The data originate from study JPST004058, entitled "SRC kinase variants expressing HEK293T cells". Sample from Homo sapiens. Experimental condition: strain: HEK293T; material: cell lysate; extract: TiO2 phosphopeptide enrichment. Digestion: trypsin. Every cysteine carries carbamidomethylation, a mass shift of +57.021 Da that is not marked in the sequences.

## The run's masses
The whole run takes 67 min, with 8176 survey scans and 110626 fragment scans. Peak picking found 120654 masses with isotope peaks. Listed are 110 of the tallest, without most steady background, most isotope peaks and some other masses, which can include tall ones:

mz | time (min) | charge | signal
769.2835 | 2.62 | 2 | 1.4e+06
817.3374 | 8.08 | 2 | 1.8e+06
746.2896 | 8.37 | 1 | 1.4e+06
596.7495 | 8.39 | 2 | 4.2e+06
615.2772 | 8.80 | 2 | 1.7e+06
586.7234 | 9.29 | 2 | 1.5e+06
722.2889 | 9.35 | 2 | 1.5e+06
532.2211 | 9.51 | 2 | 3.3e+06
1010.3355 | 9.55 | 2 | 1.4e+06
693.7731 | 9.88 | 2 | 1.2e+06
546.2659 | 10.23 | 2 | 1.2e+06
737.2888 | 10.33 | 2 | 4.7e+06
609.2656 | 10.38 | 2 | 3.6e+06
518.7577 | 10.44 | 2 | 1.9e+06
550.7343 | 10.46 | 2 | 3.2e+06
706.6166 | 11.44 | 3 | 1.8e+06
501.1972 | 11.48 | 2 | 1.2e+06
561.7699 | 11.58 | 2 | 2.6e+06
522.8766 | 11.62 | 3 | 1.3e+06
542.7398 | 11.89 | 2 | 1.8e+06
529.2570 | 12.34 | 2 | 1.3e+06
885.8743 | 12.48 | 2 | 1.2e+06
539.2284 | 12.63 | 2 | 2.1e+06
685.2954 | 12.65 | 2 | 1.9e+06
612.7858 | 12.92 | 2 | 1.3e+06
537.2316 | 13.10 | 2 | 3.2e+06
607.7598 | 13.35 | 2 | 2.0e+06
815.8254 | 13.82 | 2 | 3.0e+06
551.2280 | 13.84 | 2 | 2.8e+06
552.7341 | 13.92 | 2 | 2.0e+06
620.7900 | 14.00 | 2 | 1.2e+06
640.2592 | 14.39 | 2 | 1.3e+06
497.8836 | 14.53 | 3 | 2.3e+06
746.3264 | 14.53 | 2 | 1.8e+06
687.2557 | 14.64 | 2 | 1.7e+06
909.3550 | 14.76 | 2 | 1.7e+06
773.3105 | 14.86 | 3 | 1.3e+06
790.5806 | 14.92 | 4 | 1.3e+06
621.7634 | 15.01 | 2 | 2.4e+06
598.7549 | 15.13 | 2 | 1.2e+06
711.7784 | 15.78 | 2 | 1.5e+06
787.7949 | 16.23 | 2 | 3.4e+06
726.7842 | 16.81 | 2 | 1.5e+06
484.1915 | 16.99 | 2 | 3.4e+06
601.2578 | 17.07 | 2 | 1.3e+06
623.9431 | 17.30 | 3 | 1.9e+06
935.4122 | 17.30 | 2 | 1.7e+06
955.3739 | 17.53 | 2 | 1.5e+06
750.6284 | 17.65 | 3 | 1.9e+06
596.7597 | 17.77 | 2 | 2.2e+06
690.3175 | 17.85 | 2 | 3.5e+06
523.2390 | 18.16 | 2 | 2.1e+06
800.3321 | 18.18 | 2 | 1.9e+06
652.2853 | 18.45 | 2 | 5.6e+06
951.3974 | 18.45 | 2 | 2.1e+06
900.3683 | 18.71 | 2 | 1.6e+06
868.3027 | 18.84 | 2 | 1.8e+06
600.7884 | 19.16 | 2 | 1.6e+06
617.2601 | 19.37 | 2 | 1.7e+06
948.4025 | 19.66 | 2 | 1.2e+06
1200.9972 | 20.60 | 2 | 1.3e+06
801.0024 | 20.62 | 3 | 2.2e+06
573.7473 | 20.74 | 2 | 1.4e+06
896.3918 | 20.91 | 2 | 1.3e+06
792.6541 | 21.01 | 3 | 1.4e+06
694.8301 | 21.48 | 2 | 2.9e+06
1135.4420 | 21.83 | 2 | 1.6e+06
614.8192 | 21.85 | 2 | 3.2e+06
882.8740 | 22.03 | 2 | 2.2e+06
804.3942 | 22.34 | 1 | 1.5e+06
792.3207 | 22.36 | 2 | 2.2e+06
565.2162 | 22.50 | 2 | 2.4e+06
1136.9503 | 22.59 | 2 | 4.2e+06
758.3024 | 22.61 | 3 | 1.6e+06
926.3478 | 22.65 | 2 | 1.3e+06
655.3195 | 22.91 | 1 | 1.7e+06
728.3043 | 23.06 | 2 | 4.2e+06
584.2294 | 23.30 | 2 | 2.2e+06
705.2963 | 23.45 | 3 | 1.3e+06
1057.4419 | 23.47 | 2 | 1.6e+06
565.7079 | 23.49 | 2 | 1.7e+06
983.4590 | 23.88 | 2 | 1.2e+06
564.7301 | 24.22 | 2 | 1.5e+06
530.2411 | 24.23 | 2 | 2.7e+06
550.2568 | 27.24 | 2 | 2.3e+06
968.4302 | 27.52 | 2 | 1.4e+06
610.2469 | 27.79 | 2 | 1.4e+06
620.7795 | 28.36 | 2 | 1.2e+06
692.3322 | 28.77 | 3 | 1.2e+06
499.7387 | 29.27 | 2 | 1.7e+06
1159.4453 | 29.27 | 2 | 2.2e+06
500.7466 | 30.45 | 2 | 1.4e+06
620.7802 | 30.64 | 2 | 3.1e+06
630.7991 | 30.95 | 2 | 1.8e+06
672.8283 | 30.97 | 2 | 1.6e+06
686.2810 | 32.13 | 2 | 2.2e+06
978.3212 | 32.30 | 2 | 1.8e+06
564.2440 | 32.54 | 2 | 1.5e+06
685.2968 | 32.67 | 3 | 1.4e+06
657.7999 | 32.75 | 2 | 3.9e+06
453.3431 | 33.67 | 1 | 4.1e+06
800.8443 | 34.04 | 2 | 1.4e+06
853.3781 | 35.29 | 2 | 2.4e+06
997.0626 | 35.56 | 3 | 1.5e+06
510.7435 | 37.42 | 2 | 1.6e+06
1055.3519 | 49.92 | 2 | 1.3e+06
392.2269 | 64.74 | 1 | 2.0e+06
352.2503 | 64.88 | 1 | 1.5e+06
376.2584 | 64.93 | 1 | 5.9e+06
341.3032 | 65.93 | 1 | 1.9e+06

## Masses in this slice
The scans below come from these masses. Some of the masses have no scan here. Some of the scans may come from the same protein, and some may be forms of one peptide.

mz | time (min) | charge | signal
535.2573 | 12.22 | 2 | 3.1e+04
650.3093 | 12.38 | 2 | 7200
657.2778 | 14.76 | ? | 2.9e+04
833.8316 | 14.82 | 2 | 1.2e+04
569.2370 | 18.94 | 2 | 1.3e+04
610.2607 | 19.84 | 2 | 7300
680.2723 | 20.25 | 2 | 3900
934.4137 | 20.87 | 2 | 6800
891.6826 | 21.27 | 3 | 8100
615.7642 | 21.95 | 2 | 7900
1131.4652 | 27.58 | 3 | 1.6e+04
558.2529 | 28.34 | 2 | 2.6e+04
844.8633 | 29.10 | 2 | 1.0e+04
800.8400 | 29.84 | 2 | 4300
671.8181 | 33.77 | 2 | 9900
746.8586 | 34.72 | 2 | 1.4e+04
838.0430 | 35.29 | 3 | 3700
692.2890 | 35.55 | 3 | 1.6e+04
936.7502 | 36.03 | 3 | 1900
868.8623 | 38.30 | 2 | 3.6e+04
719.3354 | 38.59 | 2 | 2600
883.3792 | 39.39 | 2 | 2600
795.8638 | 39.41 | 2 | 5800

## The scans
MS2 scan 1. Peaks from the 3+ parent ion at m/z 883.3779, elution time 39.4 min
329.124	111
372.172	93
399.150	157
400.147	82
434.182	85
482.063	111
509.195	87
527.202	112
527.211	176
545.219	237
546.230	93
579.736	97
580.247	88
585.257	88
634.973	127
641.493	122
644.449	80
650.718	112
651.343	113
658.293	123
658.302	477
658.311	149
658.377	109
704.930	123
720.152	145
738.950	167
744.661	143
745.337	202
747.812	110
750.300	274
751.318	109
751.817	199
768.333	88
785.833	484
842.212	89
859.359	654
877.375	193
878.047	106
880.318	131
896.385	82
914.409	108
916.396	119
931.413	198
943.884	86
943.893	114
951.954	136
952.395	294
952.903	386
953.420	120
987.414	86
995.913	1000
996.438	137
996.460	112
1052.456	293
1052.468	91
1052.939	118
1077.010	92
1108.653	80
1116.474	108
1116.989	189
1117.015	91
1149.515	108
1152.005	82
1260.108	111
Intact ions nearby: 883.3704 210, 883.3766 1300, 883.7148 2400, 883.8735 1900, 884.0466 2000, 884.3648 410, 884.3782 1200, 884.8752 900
Fragment annotation:
m/z 579.736: y(10)++
m/z 750.300: y(13)++ +PED
m/z 785.833: y(14)++ +A
m/z 859.359: y(15)++ +F
m/z 952.395: y(16)++ +W
m/z 995.913: y(17)++ +S
m/z 1052.456: y(18)++ +I
m/z 1116.474: y(19)++ +Q
m/z 1152.005: y(20)++ +A
m/z 768.333: y(20)+++
m/z 545.219: b(5)+
m/z 658.302: b(6)+ +I
m/z 745.337: b(7)+ +S
m/z 931.413: b(8)+ +W
m/z 1149.515: b(10)+ +FA
m/z 943.884: y(16)-NH3++
m/z 987.414: y(17)-NH3++
m/z 399.150: b(4)-H2O+
m/z 527.211: b(5)-H2O+
m/z 877.375: precursor-H2O+++
m/z 952.903: y(16)++ isotope
Best candidate: ESEAQISWFAPEDHGY[Phospho]GTEVSTK (90%)
Protein: ATP-dependent DNA/RNA helicase DHX36 (DHX36, Q9H2U1)

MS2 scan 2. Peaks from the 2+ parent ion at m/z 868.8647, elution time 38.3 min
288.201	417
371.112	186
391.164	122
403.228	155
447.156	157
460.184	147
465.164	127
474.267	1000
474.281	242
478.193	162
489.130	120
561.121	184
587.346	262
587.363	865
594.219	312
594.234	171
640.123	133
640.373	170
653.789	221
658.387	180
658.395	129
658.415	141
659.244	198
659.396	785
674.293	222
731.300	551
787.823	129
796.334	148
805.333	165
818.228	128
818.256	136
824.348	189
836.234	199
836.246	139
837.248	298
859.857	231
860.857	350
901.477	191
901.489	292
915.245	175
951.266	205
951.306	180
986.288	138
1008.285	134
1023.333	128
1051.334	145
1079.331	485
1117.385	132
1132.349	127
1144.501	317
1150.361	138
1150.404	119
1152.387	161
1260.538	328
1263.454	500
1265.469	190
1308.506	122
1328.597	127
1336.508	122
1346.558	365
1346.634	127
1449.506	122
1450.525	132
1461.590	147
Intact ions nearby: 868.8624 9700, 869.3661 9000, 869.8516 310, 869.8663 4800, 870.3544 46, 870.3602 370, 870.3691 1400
Fragment annotation:
m/z 288.201: y(2)+ +IR
m/z 403.228: y(3)+ +D
m/z 474.267: y(4)+ +A
m/z 587.346: y(5)+ +L
m/z 658.387: y(6)+ +A
m/z 901.477: y(8)+ +DQ
m/z 1144.501: y(9)+ +Y[Phospho]
m/z 1346.558: y(11)+ +SD
m/z 1461.590: y(12)+ +D
m/z 731.300: y(12)++
m/z 391.164: b(4)+
m/z 478.193: b(5)+ +S
m/z 836.246: b(7)+ +DY[Phospho]
m/z 951.266: b(8)+ +D
m/z 1079.331: b(9)+ +Q
m/z 1150.361: b(10)+ +A
m/z 1263.454: b(11)+ +L
m/z 1449.506: b(13)+ +AD
m/z 640.373: y(6)-H2O+
m/z 824.348: y(14)-H2O++
m/z 460.184: b(5)-H2O+
m/z 818.228: b(7)-H2O+
m/z 1132.349: b(10)-H2O+
m/z 1051.334: a(9)+
m/z 859.857: precursor-H2O++
m/z 561.121: int. DSDY[Phospho]
Best candidate: AGFDSDY[Phospho]DQALADIR (99%)
Protein: DNA mismatch repair protein Msh6 (MSH6, P52701)

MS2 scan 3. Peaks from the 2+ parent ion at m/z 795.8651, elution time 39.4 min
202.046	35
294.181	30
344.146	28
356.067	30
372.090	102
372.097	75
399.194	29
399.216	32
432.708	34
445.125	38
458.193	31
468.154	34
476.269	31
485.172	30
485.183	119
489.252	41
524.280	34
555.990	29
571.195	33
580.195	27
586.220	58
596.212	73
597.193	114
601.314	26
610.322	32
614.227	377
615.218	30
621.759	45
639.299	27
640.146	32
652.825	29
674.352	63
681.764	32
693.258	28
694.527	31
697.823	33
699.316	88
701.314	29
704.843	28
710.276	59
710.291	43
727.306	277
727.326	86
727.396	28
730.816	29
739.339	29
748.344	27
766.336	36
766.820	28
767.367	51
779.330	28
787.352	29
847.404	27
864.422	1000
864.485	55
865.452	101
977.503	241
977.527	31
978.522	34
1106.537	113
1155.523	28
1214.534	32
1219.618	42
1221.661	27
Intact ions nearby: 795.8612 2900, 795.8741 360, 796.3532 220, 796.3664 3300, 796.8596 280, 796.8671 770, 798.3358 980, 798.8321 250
Fragment annotation:
m/z 524.280: y(4)+
m/z 767.367: y(6)+ +EN
m/z 864.422: y(7)+ +P
m/z 432.708: y(7)++
m/z 977.503: y(8)+ +I
m/z 489.252: y(8)++
m/z 1106.537: y(9)+ +E
m/z 1219.618: y(10)+ +L
m/z 610.322: y(10)++
m/z 674.352: y(11)++ +Q
m/z 372.097: b(2)+ +Y[Phospho]Q
m/z 485.183: b(3)+ +L
m/z 614.227: b(4)+ +E
m/z 727.306: b(5)+ +I
m/z 1214.534: b(9)+
m/z 847.404: y(7)-NH3+
m/z 601.314: y(10)-H2O++
m/z 468.154: b(3)-NH3+
m/z 596.212: b(4)-H2O+
m/z 597.193: b(4)-NH3+
m/z 710.276: b(5)-NH3+
m/z 699.316: a(5)+
m/z 787.352: precursor-NH3++
Best candidate: Y[Phospho]QLEIPENFTTR (99%)
Protein: DNA mismatch repair protein Msh6 (MSH6, P52701)

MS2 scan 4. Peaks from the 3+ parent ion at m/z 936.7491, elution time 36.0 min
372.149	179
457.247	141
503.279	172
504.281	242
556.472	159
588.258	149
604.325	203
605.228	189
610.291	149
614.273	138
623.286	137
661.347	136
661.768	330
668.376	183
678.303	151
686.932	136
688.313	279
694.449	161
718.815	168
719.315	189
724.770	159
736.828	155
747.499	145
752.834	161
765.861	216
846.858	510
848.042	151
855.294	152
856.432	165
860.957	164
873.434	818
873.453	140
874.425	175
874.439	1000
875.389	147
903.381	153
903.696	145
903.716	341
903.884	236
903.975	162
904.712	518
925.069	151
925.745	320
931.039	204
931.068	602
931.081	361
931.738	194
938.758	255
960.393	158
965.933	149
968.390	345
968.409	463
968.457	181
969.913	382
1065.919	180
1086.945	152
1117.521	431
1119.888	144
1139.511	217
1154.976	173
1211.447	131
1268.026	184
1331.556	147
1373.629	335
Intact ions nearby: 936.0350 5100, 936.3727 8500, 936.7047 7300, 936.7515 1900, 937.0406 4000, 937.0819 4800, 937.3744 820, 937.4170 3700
Fragment annotation:
m/z 503.279: y(4)+
m/z 604.325: y(5)+ +T
m/z 661.347: y(6)+ +G
m/z 873.434: y(8)+ +PD
m/z 623.286: y(11)++ +ENE
m/z 1373.629: y(12)+ +Q
m/z 605.228: b(9)++
m/z 661.768: b(10)++ +L
m/z 846.858: b(13)++ +LQE
m/z 903.884: b(14)++ +N
m/z 968.409: b(15)++ +E
m/z 1331.556: b(22)++
m/z 614.273: y(11)-H2O++
m/z 678.303: y(12)-H2O++
m/z 1065.919: b(17)-NH3++
m/z 931.068: precursor-NH3+++
m/z 372.149: int. QEN
Best candidate: SYIDRDSEY[Phospho]LLQENEPDGTLDQK (90%); alternatively SY[Phospho]IDRDSEYLLQENEPDGTLDQK (5%)
Protein: ATP-dependent DNA/RNA helicase DHX36 (DHX36, Q9H2U1)

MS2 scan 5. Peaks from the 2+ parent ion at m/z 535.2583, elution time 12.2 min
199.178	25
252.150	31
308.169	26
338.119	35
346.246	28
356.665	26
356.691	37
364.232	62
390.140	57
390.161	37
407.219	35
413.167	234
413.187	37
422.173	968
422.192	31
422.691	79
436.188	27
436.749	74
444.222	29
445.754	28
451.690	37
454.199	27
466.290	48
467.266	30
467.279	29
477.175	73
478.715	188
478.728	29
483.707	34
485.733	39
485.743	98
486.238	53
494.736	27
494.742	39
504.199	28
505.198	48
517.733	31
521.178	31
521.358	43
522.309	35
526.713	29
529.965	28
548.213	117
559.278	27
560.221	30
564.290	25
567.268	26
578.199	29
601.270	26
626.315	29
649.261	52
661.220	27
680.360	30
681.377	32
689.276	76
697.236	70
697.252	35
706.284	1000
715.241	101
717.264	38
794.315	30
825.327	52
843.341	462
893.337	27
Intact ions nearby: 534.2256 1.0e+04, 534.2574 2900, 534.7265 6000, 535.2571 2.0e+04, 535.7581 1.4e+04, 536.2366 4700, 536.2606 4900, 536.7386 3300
Fragment annotation:
m/z 390.140: y(2)+ +Y[Phospho]K
m/z 477.175: y(3)+ +S
m/z 548.213: y(4)+ +A
m/z 649.261: y(5)+ +T
m/z 706.284: y(6)+ +G
m/z 843.341: y(7)+ +H
m/z 422.173: y(7)++
m/z 478.715: y(8)++ +I
m/z 364.232: b(3)+ +IIH
m/z 522.309: b(5)+ +GT
m/z 825.327: y(7)-H2O+
m/z 413.167: y(7)-H2O++
m/z 199.178: a(2)+
Best candidate: IIHGTASY[Phospho]K (99%)
Protein: Ensconsin (MAP7, Q14244)

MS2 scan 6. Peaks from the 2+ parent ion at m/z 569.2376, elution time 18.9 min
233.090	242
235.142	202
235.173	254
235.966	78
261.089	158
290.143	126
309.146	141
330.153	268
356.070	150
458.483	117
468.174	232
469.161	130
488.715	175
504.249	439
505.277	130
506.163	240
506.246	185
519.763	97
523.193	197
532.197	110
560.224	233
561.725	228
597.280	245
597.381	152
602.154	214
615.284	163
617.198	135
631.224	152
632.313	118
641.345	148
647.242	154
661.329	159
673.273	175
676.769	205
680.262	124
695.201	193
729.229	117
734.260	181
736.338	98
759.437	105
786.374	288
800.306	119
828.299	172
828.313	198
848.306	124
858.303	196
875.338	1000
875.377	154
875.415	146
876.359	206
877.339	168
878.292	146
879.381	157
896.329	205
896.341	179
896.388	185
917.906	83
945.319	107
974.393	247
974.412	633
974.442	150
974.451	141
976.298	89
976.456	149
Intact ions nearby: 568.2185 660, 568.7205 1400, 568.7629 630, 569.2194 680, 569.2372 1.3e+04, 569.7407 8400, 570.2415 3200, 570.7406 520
Fragment annotation:
m/z 504.249: y(4)+
m/z 632.313: y(5)+ +Q
m/z 875.338: y(6)+ +Y[Phospho]
m/z 974.412: y(7)+ +V
m/z 506.163: b(3)+ +YVY[Phospho]
m/z 615.284: y(5)-NH3+
m/z 858.303: y(6)-NH3+
m/z 617.198: b(4)-NH3+
m/z 235.142: a(2)+
m/z 560.224: precursor-H2O++
Best candidate: YVY[Phospho]QPMEK (99%)
Protein: Coatomer subunit delta (ARCN1, P48444)

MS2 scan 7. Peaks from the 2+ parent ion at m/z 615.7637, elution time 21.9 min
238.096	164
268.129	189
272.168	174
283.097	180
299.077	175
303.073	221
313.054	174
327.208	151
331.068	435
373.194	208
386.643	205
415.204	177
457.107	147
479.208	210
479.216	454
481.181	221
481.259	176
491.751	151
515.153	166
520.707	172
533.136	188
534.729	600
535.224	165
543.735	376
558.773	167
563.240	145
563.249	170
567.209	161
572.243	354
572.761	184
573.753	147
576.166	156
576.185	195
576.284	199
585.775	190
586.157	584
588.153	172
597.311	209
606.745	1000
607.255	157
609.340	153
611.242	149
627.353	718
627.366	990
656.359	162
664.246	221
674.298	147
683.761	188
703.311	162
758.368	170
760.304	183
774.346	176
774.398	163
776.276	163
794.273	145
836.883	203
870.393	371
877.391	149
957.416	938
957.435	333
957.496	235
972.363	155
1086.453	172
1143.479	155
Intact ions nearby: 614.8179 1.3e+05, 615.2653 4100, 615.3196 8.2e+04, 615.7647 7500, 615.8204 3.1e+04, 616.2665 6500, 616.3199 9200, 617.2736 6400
Fragment annotation:
m/z 627.366: y(5)+
m/z 870.393: y(6)+ +Y[Phospho]
m/z 957.416: y(7)+ +S
m/z 479.216: y(7)++
m/z 1086.453: y(8)+ +E
m/z 543.735: y(8)++
m/z 1143.479: y(9)+ +G
m/z 572.243: y(9)++
m/z 534.729: y(8)-H2O++
m/z 535.224: y(8)-NH3++
m/z 563.240: y(9)-H2O++
m/z 586.157: b(5)-H2O+
m/z 606.745: precursor-H2O++
m/z 607.255: precursor-NH3++
Best candidate: SGESY[Phospho]PVHFK (99%)
Protein: Zinc finger protein 644 (ZNF644, Q9H582)

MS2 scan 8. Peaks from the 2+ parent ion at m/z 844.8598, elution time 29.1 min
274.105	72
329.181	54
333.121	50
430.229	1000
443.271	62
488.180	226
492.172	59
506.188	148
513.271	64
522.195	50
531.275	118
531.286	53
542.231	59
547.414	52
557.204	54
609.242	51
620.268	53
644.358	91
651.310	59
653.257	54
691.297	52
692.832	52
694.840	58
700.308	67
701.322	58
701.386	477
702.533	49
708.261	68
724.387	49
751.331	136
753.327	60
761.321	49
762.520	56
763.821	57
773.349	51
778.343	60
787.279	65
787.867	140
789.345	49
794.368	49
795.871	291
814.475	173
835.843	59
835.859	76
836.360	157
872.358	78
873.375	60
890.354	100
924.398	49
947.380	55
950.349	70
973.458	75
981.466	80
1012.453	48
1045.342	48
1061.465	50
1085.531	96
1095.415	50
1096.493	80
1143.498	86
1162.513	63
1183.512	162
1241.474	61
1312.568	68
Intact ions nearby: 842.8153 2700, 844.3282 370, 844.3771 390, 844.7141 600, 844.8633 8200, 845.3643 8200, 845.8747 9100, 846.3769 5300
Fragment annotation:
m/z 430.229: y(4)+
m/z 531.275: y(5)+ +T
m/z 644.358: y(6)+ +L
m/z 701.386: y(7)+ +G
m/z 814.475: y(8)+ +I
m/z 981.466: y(9)+ +S[Phospho]
m/z 1096.493: y(10)+ +D
m/z 1183.512: y(11)+ +S
m/z 1312.568: y(12)+ +E
m/z 700.308: y(13)++ +S
m/z 506.188: b(5)+
m/z 708.261: b(7)+ +SD
m/z 1045.342: b(10)+ +S[Phospho]IG
m/z 513.271: y(5)-H2O+
m/z 1085.531: y(11)-H3PO4+
m/z 651.310: y(13)-H3PO4++
m/z 691.297: y(13)-H2O++
m/z 488.180: b(5)-H2O+
m/z 890.354: b(9)-H3PO4+
m/z 947.380: b(10)-H3PO4+
m/z 1241.474: b(12)-H2O+
m/z 795.871: precursor-H3PO4++
m/z 835.859: precursor-H2O++
m/z 836.360: precursor-NH3++
Best candidate: GMTSESDS[Phospho]IGLTPGEK (98%)
Protein: DNA mismatch repair protein Msh6 (MSH6, P52701)

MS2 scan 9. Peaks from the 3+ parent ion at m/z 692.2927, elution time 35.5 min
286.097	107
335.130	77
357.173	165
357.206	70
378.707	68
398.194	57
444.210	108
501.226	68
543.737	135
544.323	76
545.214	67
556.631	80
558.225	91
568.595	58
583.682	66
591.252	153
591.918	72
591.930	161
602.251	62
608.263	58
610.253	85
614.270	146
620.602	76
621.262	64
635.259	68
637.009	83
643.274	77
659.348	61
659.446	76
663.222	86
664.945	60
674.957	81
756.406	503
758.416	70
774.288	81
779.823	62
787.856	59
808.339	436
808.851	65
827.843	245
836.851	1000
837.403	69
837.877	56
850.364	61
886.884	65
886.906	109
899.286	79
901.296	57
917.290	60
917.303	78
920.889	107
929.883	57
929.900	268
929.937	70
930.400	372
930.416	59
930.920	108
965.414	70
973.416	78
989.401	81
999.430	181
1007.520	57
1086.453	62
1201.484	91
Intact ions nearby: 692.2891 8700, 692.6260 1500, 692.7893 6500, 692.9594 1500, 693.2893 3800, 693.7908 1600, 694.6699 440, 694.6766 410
Fragment annotation:
m/z 544.323: y(4)+
m/z 659.348: y(5)+ +D
m/z 756.406: y(6)+ +P
m/z 378.707: y(6)++
m/z 999.430: y(7)+ +Y[Phospho]
m/z 1086.453: y(8)+ +S
m/z 543.737: y(8)++
m/z 1201.484: y(9)+ +D
m/z 779.823: y(12)++ +EDL
m/z 808.339: y(13)++ +G
m/z 836.851: y(14)++ +G
m/z 929.900: y(16)++ +SV
m/z 973.416: y(17)++ +S
m/z 989.401: b(10)+
m/z 827.843: y(14)-H2O++
m/z 920.889: y(16)-H2O++
m/z 930.400: y(16)++ isotope
Best candidate: ESSVGGEDLDSY[Phospho]PDFLHK (98%)
Protein: Zinc finger protein 644 (ZNF644, Q9H582)

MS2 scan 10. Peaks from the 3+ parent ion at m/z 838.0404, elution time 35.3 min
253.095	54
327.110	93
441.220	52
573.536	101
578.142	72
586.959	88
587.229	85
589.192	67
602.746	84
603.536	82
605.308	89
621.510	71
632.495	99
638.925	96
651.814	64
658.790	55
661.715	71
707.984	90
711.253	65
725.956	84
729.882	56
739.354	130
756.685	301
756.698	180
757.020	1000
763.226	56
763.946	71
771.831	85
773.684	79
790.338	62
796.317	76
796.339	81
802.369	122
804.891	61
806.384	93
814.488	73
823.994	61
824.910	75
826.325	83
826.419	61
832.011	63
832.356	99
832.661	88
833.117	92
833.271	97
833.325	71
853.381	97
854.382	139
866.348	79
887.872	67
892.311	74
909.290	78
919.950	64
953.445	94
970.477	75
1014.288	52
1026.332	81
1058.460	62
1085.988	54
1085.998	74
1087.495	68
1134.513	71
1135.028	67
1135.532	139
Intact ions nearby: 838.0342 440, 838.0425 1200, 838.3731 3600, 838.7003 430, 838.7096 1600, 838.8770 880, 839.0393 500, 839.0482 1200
Fragment annotation:
m/z 739.354: y(5)+
m/z 953.445: y(7)+ +DV
m/z 824.910: y(13)++
m/z 1085.998: y(18)++
m/z 1134.513: y(19)++ +P
m/z 756.685: y(19)+++
m/z 589.192: b(5)+
m/z 771.831: b(14)-NH3++
m/z 832.356: precursor-NH3+++
Best candidate: DEPCSSTSRPALEEDVIY[Phospho]HVK (90%)
Protein: E3 ubiquitin-protein ligase UHRF1 (UHRF1, Q96T88)

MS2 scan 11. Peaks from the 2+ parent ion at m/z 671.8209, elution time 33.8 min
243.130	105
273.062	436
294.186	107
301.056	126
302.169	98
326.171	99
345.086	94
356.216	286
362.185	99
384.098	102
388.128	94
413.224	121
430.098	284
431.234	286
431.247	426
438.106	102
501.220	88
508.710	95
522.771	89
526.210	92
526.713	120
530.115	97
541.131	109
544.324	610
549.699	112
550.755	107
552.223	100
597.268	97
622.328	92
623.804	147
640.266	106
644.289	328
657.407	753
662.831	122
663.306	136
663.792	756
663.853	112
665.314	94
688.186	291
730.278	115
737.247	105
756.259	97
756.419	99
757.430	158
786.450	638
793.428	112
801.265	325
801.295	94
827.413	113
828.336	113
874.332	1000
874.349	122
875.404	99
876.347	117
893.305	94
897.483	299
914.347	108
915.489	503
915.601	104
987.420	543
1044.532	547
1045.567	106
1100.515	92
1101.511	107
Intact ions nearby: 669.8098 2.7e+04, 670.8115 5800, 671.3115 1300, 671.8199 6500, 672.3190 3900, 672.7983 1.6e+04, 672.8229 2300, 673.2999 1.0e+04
Fragment annotation:
m/z 730.278: y(5)+
m/z 874.332: y(7)+ +GS
m/z 987.420: y(8)+ +L
m/z 1100.515: y(9)+ +L
m/z 550.755: y(9)++
m/z 243.130: b(2)+ +IE
m/z 356.216: b(3)+ +L
m/z 663.306: precursor-NH3++
m/z 1101.511: y(9)+ isotope
Best candidate: IELLGSY[Phospho]DPQK (90%)
Protein: Low molecular weight phosphotyrosine protein phosphatase (ACP1, P24666)

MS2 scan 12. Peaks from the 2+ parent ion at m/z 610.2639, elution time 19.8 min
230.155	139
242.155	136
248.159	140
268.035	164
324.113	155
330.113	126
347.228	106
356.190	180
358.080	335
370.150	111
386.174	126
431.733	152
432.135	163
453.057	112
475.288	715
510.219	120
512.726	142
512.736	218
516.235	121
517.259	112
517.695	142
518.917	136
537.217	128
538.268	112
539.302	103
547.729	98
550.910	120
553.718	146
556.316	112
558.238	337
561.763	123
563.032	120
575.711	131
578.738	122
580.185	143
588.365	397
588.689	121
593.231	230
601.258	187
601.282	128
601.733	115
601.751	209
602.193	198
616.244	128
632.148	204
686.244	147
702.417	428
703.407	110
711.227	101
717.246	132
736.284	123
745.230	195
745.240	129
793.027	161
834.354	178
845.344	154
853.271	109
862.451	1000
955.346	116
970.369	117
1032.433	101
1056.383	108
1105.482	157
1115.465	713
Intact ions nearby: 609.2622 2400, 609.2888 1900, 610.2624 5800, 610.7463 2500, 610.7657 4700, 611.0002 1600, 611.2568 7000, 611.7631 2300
Fragment annotation:
m/z 248.159: y(2)+ +TK
m/z 347.228: y(3)+ +V
m/z 475.288: y(4)+ +Q
m/z 588.365: y(5)+ +I
m/z 702.417: y(6)+ +N
m/z 862.451: y(7)+ +C
m/z 431.733: y(7)++
m/z 1105.482: y(8)+ +Y[Phospho]
m/z 358.080: b(2)+ +NY[Phospho]
m/z 632.148: b(4)+ +CN
m/z 745.240: b(5)+ +I
m/z 955.346: b(7)-NH3+
m/z 1056.383: b(8)-NH3+
m/z 717.246: a(5)+
m/z 601.258: precursor-H2O++
m/z 601.751: precursor-NH3++
Best candidate: NY[Phospho]CNIQVTK (99%)
Protein: Coatomer subunit delta (ARCN1, P48444)

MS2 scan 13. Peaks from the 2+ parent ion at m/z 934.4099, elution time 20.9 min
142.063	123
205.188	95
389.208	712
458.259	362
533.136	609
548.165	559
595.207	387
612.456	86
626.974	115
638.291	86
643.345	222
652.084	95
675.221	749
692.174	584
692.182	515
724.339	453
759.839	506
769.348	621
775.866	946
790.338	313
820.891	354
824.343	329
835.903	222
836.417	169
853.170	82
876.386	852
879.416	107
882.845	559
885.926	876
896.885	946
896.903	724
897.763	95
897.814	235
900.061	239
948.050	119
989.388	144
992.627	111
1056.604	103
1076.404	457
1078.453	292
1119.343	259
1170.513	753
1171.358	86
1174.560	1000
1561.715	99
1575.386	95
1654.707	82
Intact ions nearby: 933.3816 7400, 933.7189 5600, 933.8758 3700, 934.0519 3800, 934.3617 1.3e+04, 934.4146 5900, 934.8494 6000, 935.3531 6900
Fragment annotation: none
Best candidate: no confident match

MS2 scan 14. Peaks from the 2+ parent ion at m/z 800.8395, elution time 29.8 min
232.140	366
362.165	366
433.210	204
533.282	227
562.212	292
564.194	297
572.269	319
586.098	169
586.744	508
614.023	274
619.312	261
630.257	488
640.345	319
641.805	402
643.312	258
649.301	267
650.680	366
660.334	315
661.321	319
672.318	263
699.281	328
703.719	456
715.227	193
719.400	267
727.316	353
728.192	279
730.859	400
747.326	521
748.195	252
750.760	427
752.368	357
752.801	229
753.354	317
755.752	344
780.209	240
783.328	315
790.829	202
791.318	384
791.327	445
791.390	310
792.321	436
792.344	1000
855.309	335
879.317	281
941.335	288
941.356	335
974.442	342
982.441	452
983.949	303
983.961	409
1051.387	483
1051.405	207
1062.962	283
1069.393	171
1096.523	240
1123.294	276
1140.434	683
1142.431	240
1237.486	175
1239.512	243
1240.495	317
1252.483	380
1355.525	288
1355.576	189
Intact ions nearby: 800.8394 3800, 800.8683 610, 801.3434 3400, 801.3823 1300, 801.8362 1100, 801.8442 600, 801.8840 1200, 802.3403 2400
Fragment annotation:
m/z 232.140: y(2)+ +GR
m/z 941.335: y(7)+
m/z 1069.393: y(8)+ +Q
m/z 1140.434: y(9)+ +A
m/z 1239.512: y(10)+ +V
m/z 727.316: y(12)++ +VD
m/z 362.165: b(3)+ +FVD
m/z 660.334: b(6)+ +VAQ
m/z 1051.387: y(8)-H2O+
m/z 562.212: y(9)-NH3++
m/z 643.312: b(6)-NH3+
m/z 792.321: precursor-NH3++
Best candidate: FVDVAQSTY[Phospho]DYGR (75%); alternatively FVDVAQSTYDY[Phospho]GR (25%)
Protein: SEC14 domain and spectrin repeat-containing protein 1 (SESTD1, Q86VW0)

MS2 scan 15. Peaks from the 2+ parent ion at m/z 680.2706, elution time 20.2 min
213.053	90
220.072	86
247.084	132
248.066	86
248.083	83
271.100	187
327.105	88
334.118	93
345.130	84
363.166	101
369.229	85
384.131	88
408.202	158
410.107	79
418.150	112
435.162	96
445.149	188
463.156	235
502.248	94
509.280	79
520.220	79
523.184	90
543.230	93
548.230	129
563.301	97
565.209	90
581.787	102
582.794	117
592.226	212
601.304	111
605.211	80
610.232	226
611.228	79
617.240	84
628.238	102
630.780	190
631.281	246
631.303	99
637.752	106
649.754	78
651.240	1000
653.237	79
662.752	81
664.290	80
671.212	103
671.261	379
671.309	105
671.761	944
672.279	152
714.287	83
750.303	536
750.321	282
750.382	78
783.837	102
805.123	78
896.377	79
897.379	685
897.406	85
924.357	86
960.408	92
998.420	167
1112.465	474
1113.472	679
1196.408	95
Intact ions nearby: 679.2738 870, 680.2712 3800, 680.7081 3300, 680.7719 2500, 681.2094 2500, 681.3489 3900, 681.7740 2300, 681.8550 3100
Fragment annotation:
m/z 408.202: y(4)+
m/z 651.240: y(5)+ +Y[Phospho]
m/z 750.303: y(6)+ +V
m/z 897.379: y(7)+ +F
m/z 998.420: y(8)+ +T
m/z 1112.465: y(9)+ +N
m/z 248.066: b(2)+ +SC
m/z 463.156: b(4)+ +NT
m/z 610.232: b(5)+ +F
m/z 548.230: y(9)-NH3++
m/z 628.238: y(10)-NH3++
m/z 445.149: b(4)-H2O+
m/z 592.226: b(5)-H2O+
m/z 1196.408: b(10)-NH3+
m/z 220.072: a(2)+
m/z 334.118: a(3)+
m/z 435.162: a(4)+
m/z 631.281: precursor-H3PO4++
m/z 671.261: precursor-H2O++
m/z 671.761: precursor-NH3++
m/z 363.166: int. NTF
Best candidate: SCNTFVY[Phospho]SSSK (99%)
Protein: Serine/threonine-protein phosphatase 2A 55 kDa regulatory subunit B alpha isoform (PPP2R2A, P63151)

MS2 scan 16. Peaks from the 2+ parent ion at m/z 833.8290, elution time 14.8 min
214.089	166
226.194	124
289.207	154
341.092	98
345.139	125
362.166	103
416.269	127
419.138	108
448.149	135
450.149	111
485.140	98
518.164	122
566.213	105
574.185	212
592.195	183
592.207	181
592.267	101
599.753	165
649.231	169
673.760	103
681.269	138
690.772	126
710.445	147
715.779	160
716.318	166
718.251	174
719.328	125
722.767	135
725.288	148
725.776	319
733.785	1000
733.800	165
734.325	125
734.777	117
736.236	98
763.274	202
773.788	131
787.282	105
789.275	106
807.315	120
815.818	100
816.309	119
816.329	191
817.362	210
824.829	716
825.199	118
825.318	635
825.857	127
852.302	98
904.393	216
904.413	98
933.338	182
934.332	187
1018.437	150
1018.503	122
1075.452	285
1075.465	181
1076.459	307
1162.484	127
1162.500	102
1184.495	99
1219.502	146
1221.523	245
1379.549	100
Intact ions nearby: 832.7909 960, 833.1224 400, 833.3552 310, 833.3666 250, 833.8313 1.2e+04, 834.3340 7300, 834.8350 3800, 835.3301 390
Fragment annotation:
m/z 416.269: y(3)+ +QIR
m/z 716.318: y(5)+ +GY[Phospho]
m/z 817.362: y(6)+ +T
m/z 904.393: y(7)+ +S
m/z 1018.437: y(8)+ +N
m/z 1075.452: y(9)+ +G
m/z 1162.484: y(10)+ +S
m/z 1219.502: y(11)+ +G
m/z 1379.549: y(12)+ +C
m/z 733.785: y(13)++ +S
m/z 448.149: b(4)+
m/z 592.207: b(6)+ +GS
m/z 649.231: b(7)+ +G
m/z 763.274: b(8)+ +N
m/z 681.269: y(12)-H2O++
m/z 725.288: y(13)-NH3++
m/z 574.185: b(6)-H2O+
m/z 933.338: b(10)-H2O+
m/z 934.332: b(10)-NH3+
m/z 824.829: precursor-H2O++
m/z 825.318: precursor-NH3++
m/z 1076.459: y(9)+ isotope
Best candidate: AESCGSGNSTGY[Phospho]QIR (99%)
Protein: ATP-dependent DNA/RNA helicase DHX36 (DHX36, Q9H2U1)

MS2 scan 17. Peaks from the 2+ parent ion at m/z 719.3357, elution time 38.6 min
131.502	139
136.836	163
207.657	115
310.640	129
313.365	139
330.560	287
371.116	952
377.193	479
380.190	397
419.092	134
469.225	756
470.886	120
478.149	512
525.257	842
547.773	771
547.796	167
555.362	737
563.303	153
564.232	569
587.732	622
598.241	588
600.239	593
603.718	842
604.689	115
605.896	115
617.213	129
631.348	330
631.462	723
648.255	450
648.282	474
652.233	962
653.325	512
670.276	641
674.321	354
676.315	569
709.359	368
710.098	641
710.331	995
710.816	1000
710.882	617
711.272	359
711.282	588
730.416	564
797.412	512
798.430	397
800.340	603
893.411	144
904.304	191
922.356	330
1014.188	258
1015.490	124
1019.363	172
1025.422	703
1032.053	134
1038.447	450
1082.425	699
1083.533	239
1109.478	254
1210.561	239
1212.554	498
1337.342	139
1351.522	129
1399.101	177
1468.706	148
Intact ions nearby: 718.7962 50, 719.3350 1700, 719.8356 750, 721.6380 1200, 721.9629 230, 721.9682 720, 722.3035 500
Fragment annotation: none
Best candidate: no reliable match

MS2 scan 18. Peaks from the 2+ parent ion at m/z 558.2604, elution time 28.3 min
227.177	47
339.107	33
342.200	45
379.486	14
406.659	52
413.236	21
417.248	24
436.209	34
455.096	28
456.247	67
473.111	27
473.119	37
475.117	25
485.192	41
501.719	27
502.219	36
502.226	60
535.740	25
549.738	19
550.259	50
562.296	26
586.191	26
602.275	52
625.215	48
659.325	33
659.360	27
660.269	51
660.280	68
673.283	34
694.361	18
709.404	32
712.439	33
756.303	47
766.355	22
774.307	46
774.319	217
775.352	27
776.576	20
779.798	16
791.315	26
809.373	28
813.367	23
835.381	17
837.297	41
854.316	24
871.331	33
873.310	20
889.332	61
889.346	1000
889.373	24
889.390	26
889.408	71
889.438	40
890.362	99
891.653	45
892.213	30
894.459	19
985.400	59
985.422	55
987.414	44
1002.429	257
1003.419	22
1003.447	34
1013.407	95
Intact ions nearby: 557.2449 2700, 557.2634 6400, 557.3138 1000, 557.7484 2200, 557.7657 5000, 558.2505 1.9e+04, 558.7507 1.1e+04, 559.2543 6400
Fragment annotation:
m/z 417.248: y(3)+ +IER
m/z 660.280: y(4)+ +Y[Phospho]
m/z 774.319: y(5)+ +N
m/z 889.346: y(6)+ +D
m/z 1002.429: y(7)+ +L
m/z 501.719: y(7)++
m/z 227.177: b(2)+ +IL
m/z 342.200: b(3)+ +D
m/z 456.247: b(4)+ +N
m/z 756.303: y(5)-H2O+
m/z 871.331: y(6)-H2O+
m/z 985.400: y(7)-NH3+
m/z 549.738: precursor-NH3++
m/z 473.111: int. DNY[Phospho]
m/z 586.191: int. LDNY[Phospho]
Best candidate: ILDNY[Phospho]IER (99%)
Protein: ATP-dependent DNA/RNA helicase DHX36 (DHX36, Q9H2U1)

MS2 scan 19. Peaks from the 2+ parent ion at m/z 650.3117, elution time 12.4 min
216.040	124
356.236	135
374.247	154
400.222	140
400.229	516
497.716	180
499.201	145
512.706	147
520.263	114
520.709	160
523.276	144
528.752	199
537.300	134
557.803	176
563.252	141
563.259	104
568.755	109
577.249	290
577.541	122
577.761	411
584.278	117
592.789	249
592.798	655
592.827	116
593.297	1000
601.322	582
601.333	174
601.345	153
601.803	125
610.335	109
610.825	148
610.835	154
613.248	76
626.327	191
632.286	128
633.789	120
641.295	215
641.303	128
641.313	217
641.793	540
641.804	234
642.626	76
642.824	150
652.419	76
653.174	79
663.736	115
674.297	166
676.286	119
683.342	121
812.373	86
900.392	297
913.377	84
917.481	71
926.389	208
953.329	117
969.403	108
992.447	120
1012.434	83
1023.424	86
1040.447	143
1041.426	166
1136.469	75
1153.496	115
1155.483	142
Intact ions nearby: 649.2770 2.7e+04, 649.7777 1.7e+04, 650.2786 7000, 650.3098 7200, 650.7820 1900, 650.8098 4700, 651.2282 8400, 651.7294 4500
Fragment annotation:
m/z 674.297: y(5)+
m/z 900.392: y(7)+ +PE
m/z 528.752: y(8)++ +R
m/z 592.798: y(9)++ +K
m/z 400.229: b(3)+ +DKR
m/z 626.327: b(5)+ +PE
m/z 683.342: b(6)+ +G
m/z 926.389: b(7)+ +Y[Phospho]
m/z 520.709: b(8)++ +N
m/z 1153.496: b(9)+ +L
m/z 577.249: b(9)++
m/z 584.278: y(9)-NH3++
m/z 1136.469: b(9)-NH3+
m/z 601.322: precursor-H3PO4++
m/z 641.303: precursor-H2O++
m/z 641.793: precursor-NH3++
Best candidate: DKRPEGY[Phospho]NLK (99%)
Protein: Serine/threonine-protein phosphatase 2A 55 kDa regulatory subunit B alpha isoform (PPP2R2A, P63151) (or a close relative)

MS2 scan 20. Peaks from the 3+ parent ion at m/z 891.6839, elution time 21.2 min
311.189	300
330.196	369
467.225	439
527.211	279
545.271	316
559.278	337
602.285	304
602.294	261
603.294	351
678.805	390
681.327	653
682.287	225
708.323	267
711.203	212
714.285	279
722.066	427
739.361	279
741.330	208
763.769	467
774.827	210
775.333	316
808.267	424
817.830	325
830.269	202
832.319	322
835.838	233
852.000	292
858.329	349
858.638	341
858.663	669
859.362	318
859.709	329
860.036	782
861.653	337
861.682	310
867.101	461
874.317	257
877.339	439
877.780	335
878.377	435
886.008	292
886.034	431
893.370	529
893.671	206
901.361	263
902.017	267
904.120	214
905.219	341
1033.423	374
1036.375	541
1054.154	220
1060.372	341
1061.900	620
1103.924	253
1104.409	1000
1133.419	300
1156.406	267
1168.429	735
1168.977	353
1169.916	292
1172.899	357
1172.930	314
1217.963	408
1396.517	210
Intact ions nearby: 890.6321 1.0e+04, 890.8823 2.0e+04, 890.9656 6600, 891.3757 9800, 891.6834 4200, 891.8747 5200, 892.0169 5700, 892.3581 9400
Fragment annotation:
m/z 545.271: y(5)+
m/z 602.285: y(6)+ +G
m/z 739.361: y(7)+ +H
m/z 835.838: y(14)++
m/z 1060.372: y(17)++ +CCE
m/z 1103.924: y(18)++ +S
m/z 1168.429: y(19)++ +E
m/z 1217.963: y(20)++ +V
m/z 467.225: b(4)+
m/z 714.285: b(6)+ +SC
m/z 874.317: b(7)+ +C
m/z 1036.375: b(16)++
m/z 1172.930: b(19)++ +GSE
m/z 886.008: precursor-NH3+++
Best candidate: THVESCCEETY[Phospho]ETLDHGSEPGR (60%); alternatively THVESCCEETYET[Phospho]LDHGSEPGR (35%)
Protein: Protein PRR14L (PRR14L, Q5THK1)

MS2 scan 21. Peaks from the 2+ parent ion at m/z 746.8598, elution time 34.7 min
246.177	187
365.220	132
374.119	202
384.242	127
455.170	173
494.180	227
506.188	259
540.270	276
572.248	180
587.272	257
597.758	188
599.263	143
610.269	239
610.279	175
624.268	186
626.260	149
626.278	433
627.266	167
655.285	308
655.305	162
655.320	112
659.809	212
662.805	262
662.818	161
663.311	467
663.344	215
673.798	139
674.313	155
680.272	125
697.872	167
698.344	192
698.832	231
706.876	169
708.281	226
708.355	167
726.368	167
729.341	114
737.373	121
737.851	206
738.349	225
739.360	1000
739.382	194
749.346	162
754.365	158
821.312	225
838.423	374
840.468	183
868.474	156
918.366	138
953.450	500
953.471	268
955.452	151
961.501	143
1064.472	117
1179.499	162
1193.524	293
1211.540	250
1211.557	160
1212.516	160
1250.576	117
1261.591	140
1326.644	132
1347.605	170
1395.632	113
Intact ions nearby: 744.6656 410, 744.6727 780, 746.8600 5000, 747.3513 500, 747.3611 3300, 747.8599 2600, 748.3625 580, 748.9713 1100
Fragment annotation:
m/z 246.177: y(2)+ +VK
m/z 626.278: y(4)+ +Y[Phospho]H
m/z 739.360: y(5)+ +I
m/z 838.423: y(6)+ +V
m/z 953.450: y(7)+ +D
m/z 1211.540: y(9)+ +EE
m/z 662.818: y(10)++ +L
m/z 1395.632: y(11)+ +A
m/z 698.344: y(11)++
m/z 540.270: b(5)+
m/z 655.285: b(6)+ +D
m/z 754.365: b(7)+ +V
m/z 624.268: b(10)++ +IY[Phospho]H
m/z 673.798: b(11)++ +V
m/z 1064.472: y(8)-H2O+
m/z 1193.524: y(9)-H2O+
m/z 597.758: y(9)-NH3++
m/z 726.368: a(7)+
m/z 697.872: precursor-H3PO4++
m/z 737.851: precursor-H2O++
m/z 738.349: precursor-NH3++
m/z 374.119: int. EED
m/z 494.180: int. IY[Phospho]H
Best candidate: PALEEDVIY[Phospho]HVK (99%)
Protein: E3 ubiquitin-protein ligase UHRF1 (UHRF1, Q96T88)

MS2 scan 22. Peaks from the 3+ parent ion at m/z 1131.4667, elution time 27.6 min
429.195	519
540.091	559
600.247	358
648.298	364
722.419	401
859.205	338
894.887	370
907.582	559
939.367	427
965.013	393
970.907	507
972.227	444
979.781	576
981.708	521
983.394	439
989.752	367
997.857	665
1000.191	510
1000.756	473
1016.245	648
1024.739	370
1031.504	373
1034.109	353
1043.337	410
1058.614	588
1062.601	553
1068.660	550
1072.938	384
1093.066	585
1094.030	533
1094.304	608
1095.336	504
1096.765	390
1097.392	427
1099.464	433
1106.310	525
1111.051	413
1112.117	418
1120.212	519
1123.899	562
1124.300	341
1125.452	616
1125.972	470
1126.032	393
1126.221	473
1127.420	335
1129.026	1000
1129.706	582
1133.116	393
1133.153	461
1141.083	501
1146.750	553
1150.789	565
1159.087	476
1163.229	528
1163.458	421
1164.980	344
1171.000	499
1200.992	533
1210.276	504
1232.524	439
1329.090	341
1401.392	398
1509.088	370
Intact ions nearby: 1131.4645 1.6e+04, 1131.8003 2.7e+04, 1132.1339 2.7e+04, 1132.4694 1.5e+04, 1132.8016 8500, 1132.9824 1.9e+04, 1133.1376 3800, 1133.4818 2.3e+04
Fragment annotation: none
Best candidate: no reliable match

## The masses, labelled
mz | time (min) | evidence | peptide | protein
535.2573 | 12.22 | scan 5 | IIHGTASY[Phospho]K | MAP7
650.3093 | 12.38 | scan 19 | DKRPEGY[Phospho]NLK | PPP2R2A (or a close relative)
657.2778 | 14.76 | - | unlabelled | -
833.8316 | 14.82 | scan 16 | AESCGSGNSTGY[Phospho]QIR | DHX36
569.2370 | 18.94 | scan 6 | YVY[Phospho]QPMEK | ARCN1
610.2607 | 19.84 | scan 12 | NY[Phospho]CNIQVTK | ARCN1
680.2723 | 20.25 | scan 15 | SCNTFVY[Phospho]SSSK | PPP2R2A
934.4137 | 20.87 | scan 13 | unlabelled | -
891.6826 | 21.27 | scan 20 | THVESCCEETY[Phospho]ETLDHGSEPGR (site uncertain) | PRR14L
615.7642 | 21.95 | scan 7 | SGESY[Phospho]PVHFK | ZNF644
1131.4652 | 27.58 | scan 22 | unlabelled | -
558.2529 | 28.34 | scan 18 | ILDNY[Phospho]IER | DHX36
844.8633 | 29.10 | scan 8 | GMTSESDS[Phospho]IGLTPGEK | MSH6
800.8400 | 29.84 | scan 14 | FVDVAQSTY[Phospho]DYGR (site uncertain) | SESTD1
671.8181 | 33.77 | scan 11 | IELLGSY[Phospho]DPQK | ACP1
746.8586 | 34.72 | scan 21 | PALEEDVIY[Phospho]HVK | UHRF1
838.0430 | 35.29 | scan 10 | DEPCSSTSRPALEEDVIY[Phospho]HVK | UHRF1
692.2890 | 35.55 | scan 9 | ESSVGGEDLDSY[Phospho]PDFLHK | ZNF644
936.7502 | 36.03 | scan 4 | SYIDRDSEY[Phospho]LLQENEPDGTLDQK (site uncertain) | DHX36
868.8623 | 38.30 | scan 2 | AGFDSDY[Phospho]DQALADIR | MSH6
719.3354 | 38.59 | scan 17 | unlabelled | -
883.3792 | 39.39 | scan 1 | ESEAQISWFAPEDHGY[Phospho]GTEVSTK | DHX36
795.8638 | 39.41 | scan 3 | Y[Phospho]QLEIPENFTTR | MSH6

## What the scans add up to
- Scans 1, 4, 16 and 18: 4 peptides of ATP-dependent DNA/RNA helicase DHX36 (DHX36, Q9H2U1). These scans cover residues 109-131, 161-183, 244-251 and 281-295 of its 1008 residues.
- Scans 2, 3 and 8: 3 peptides of DNA mismatch repair protein Msh6 (MSH6, P52701). These scans cover residues 661-676, 931-945 and 977-988 of its 1360 residues.
- Scans 6 and 12: 2 peptides of Coatomer subunit delta (ARCN1, P48444). These scans cover residues 56-63 and 477-485 of its 511 residues.
- Scans 7 and 9: 2 peptides of Zinc finger protein 644 (ZNF644, Q9H582). These scans cover residues 753-762 and 818-835 of its 1327 residues.
- Scans 10 and 21: 2 peptides of E3 ubiquitin-protein ligase UHRF1 (UHRF1, Q96T88). These scans cover residues 167-187 of its 793 residues.
- Scans 15 and 19: 2 peptides of Serine/threonine-protein phosphatase 2A 55 kDa regulatory subunit B alpha isoform (PPP2R2A, P63151). These scans cover residues 128-137 and 238-248 of its 447 residues. 1 of the peptides could also come from a close relative.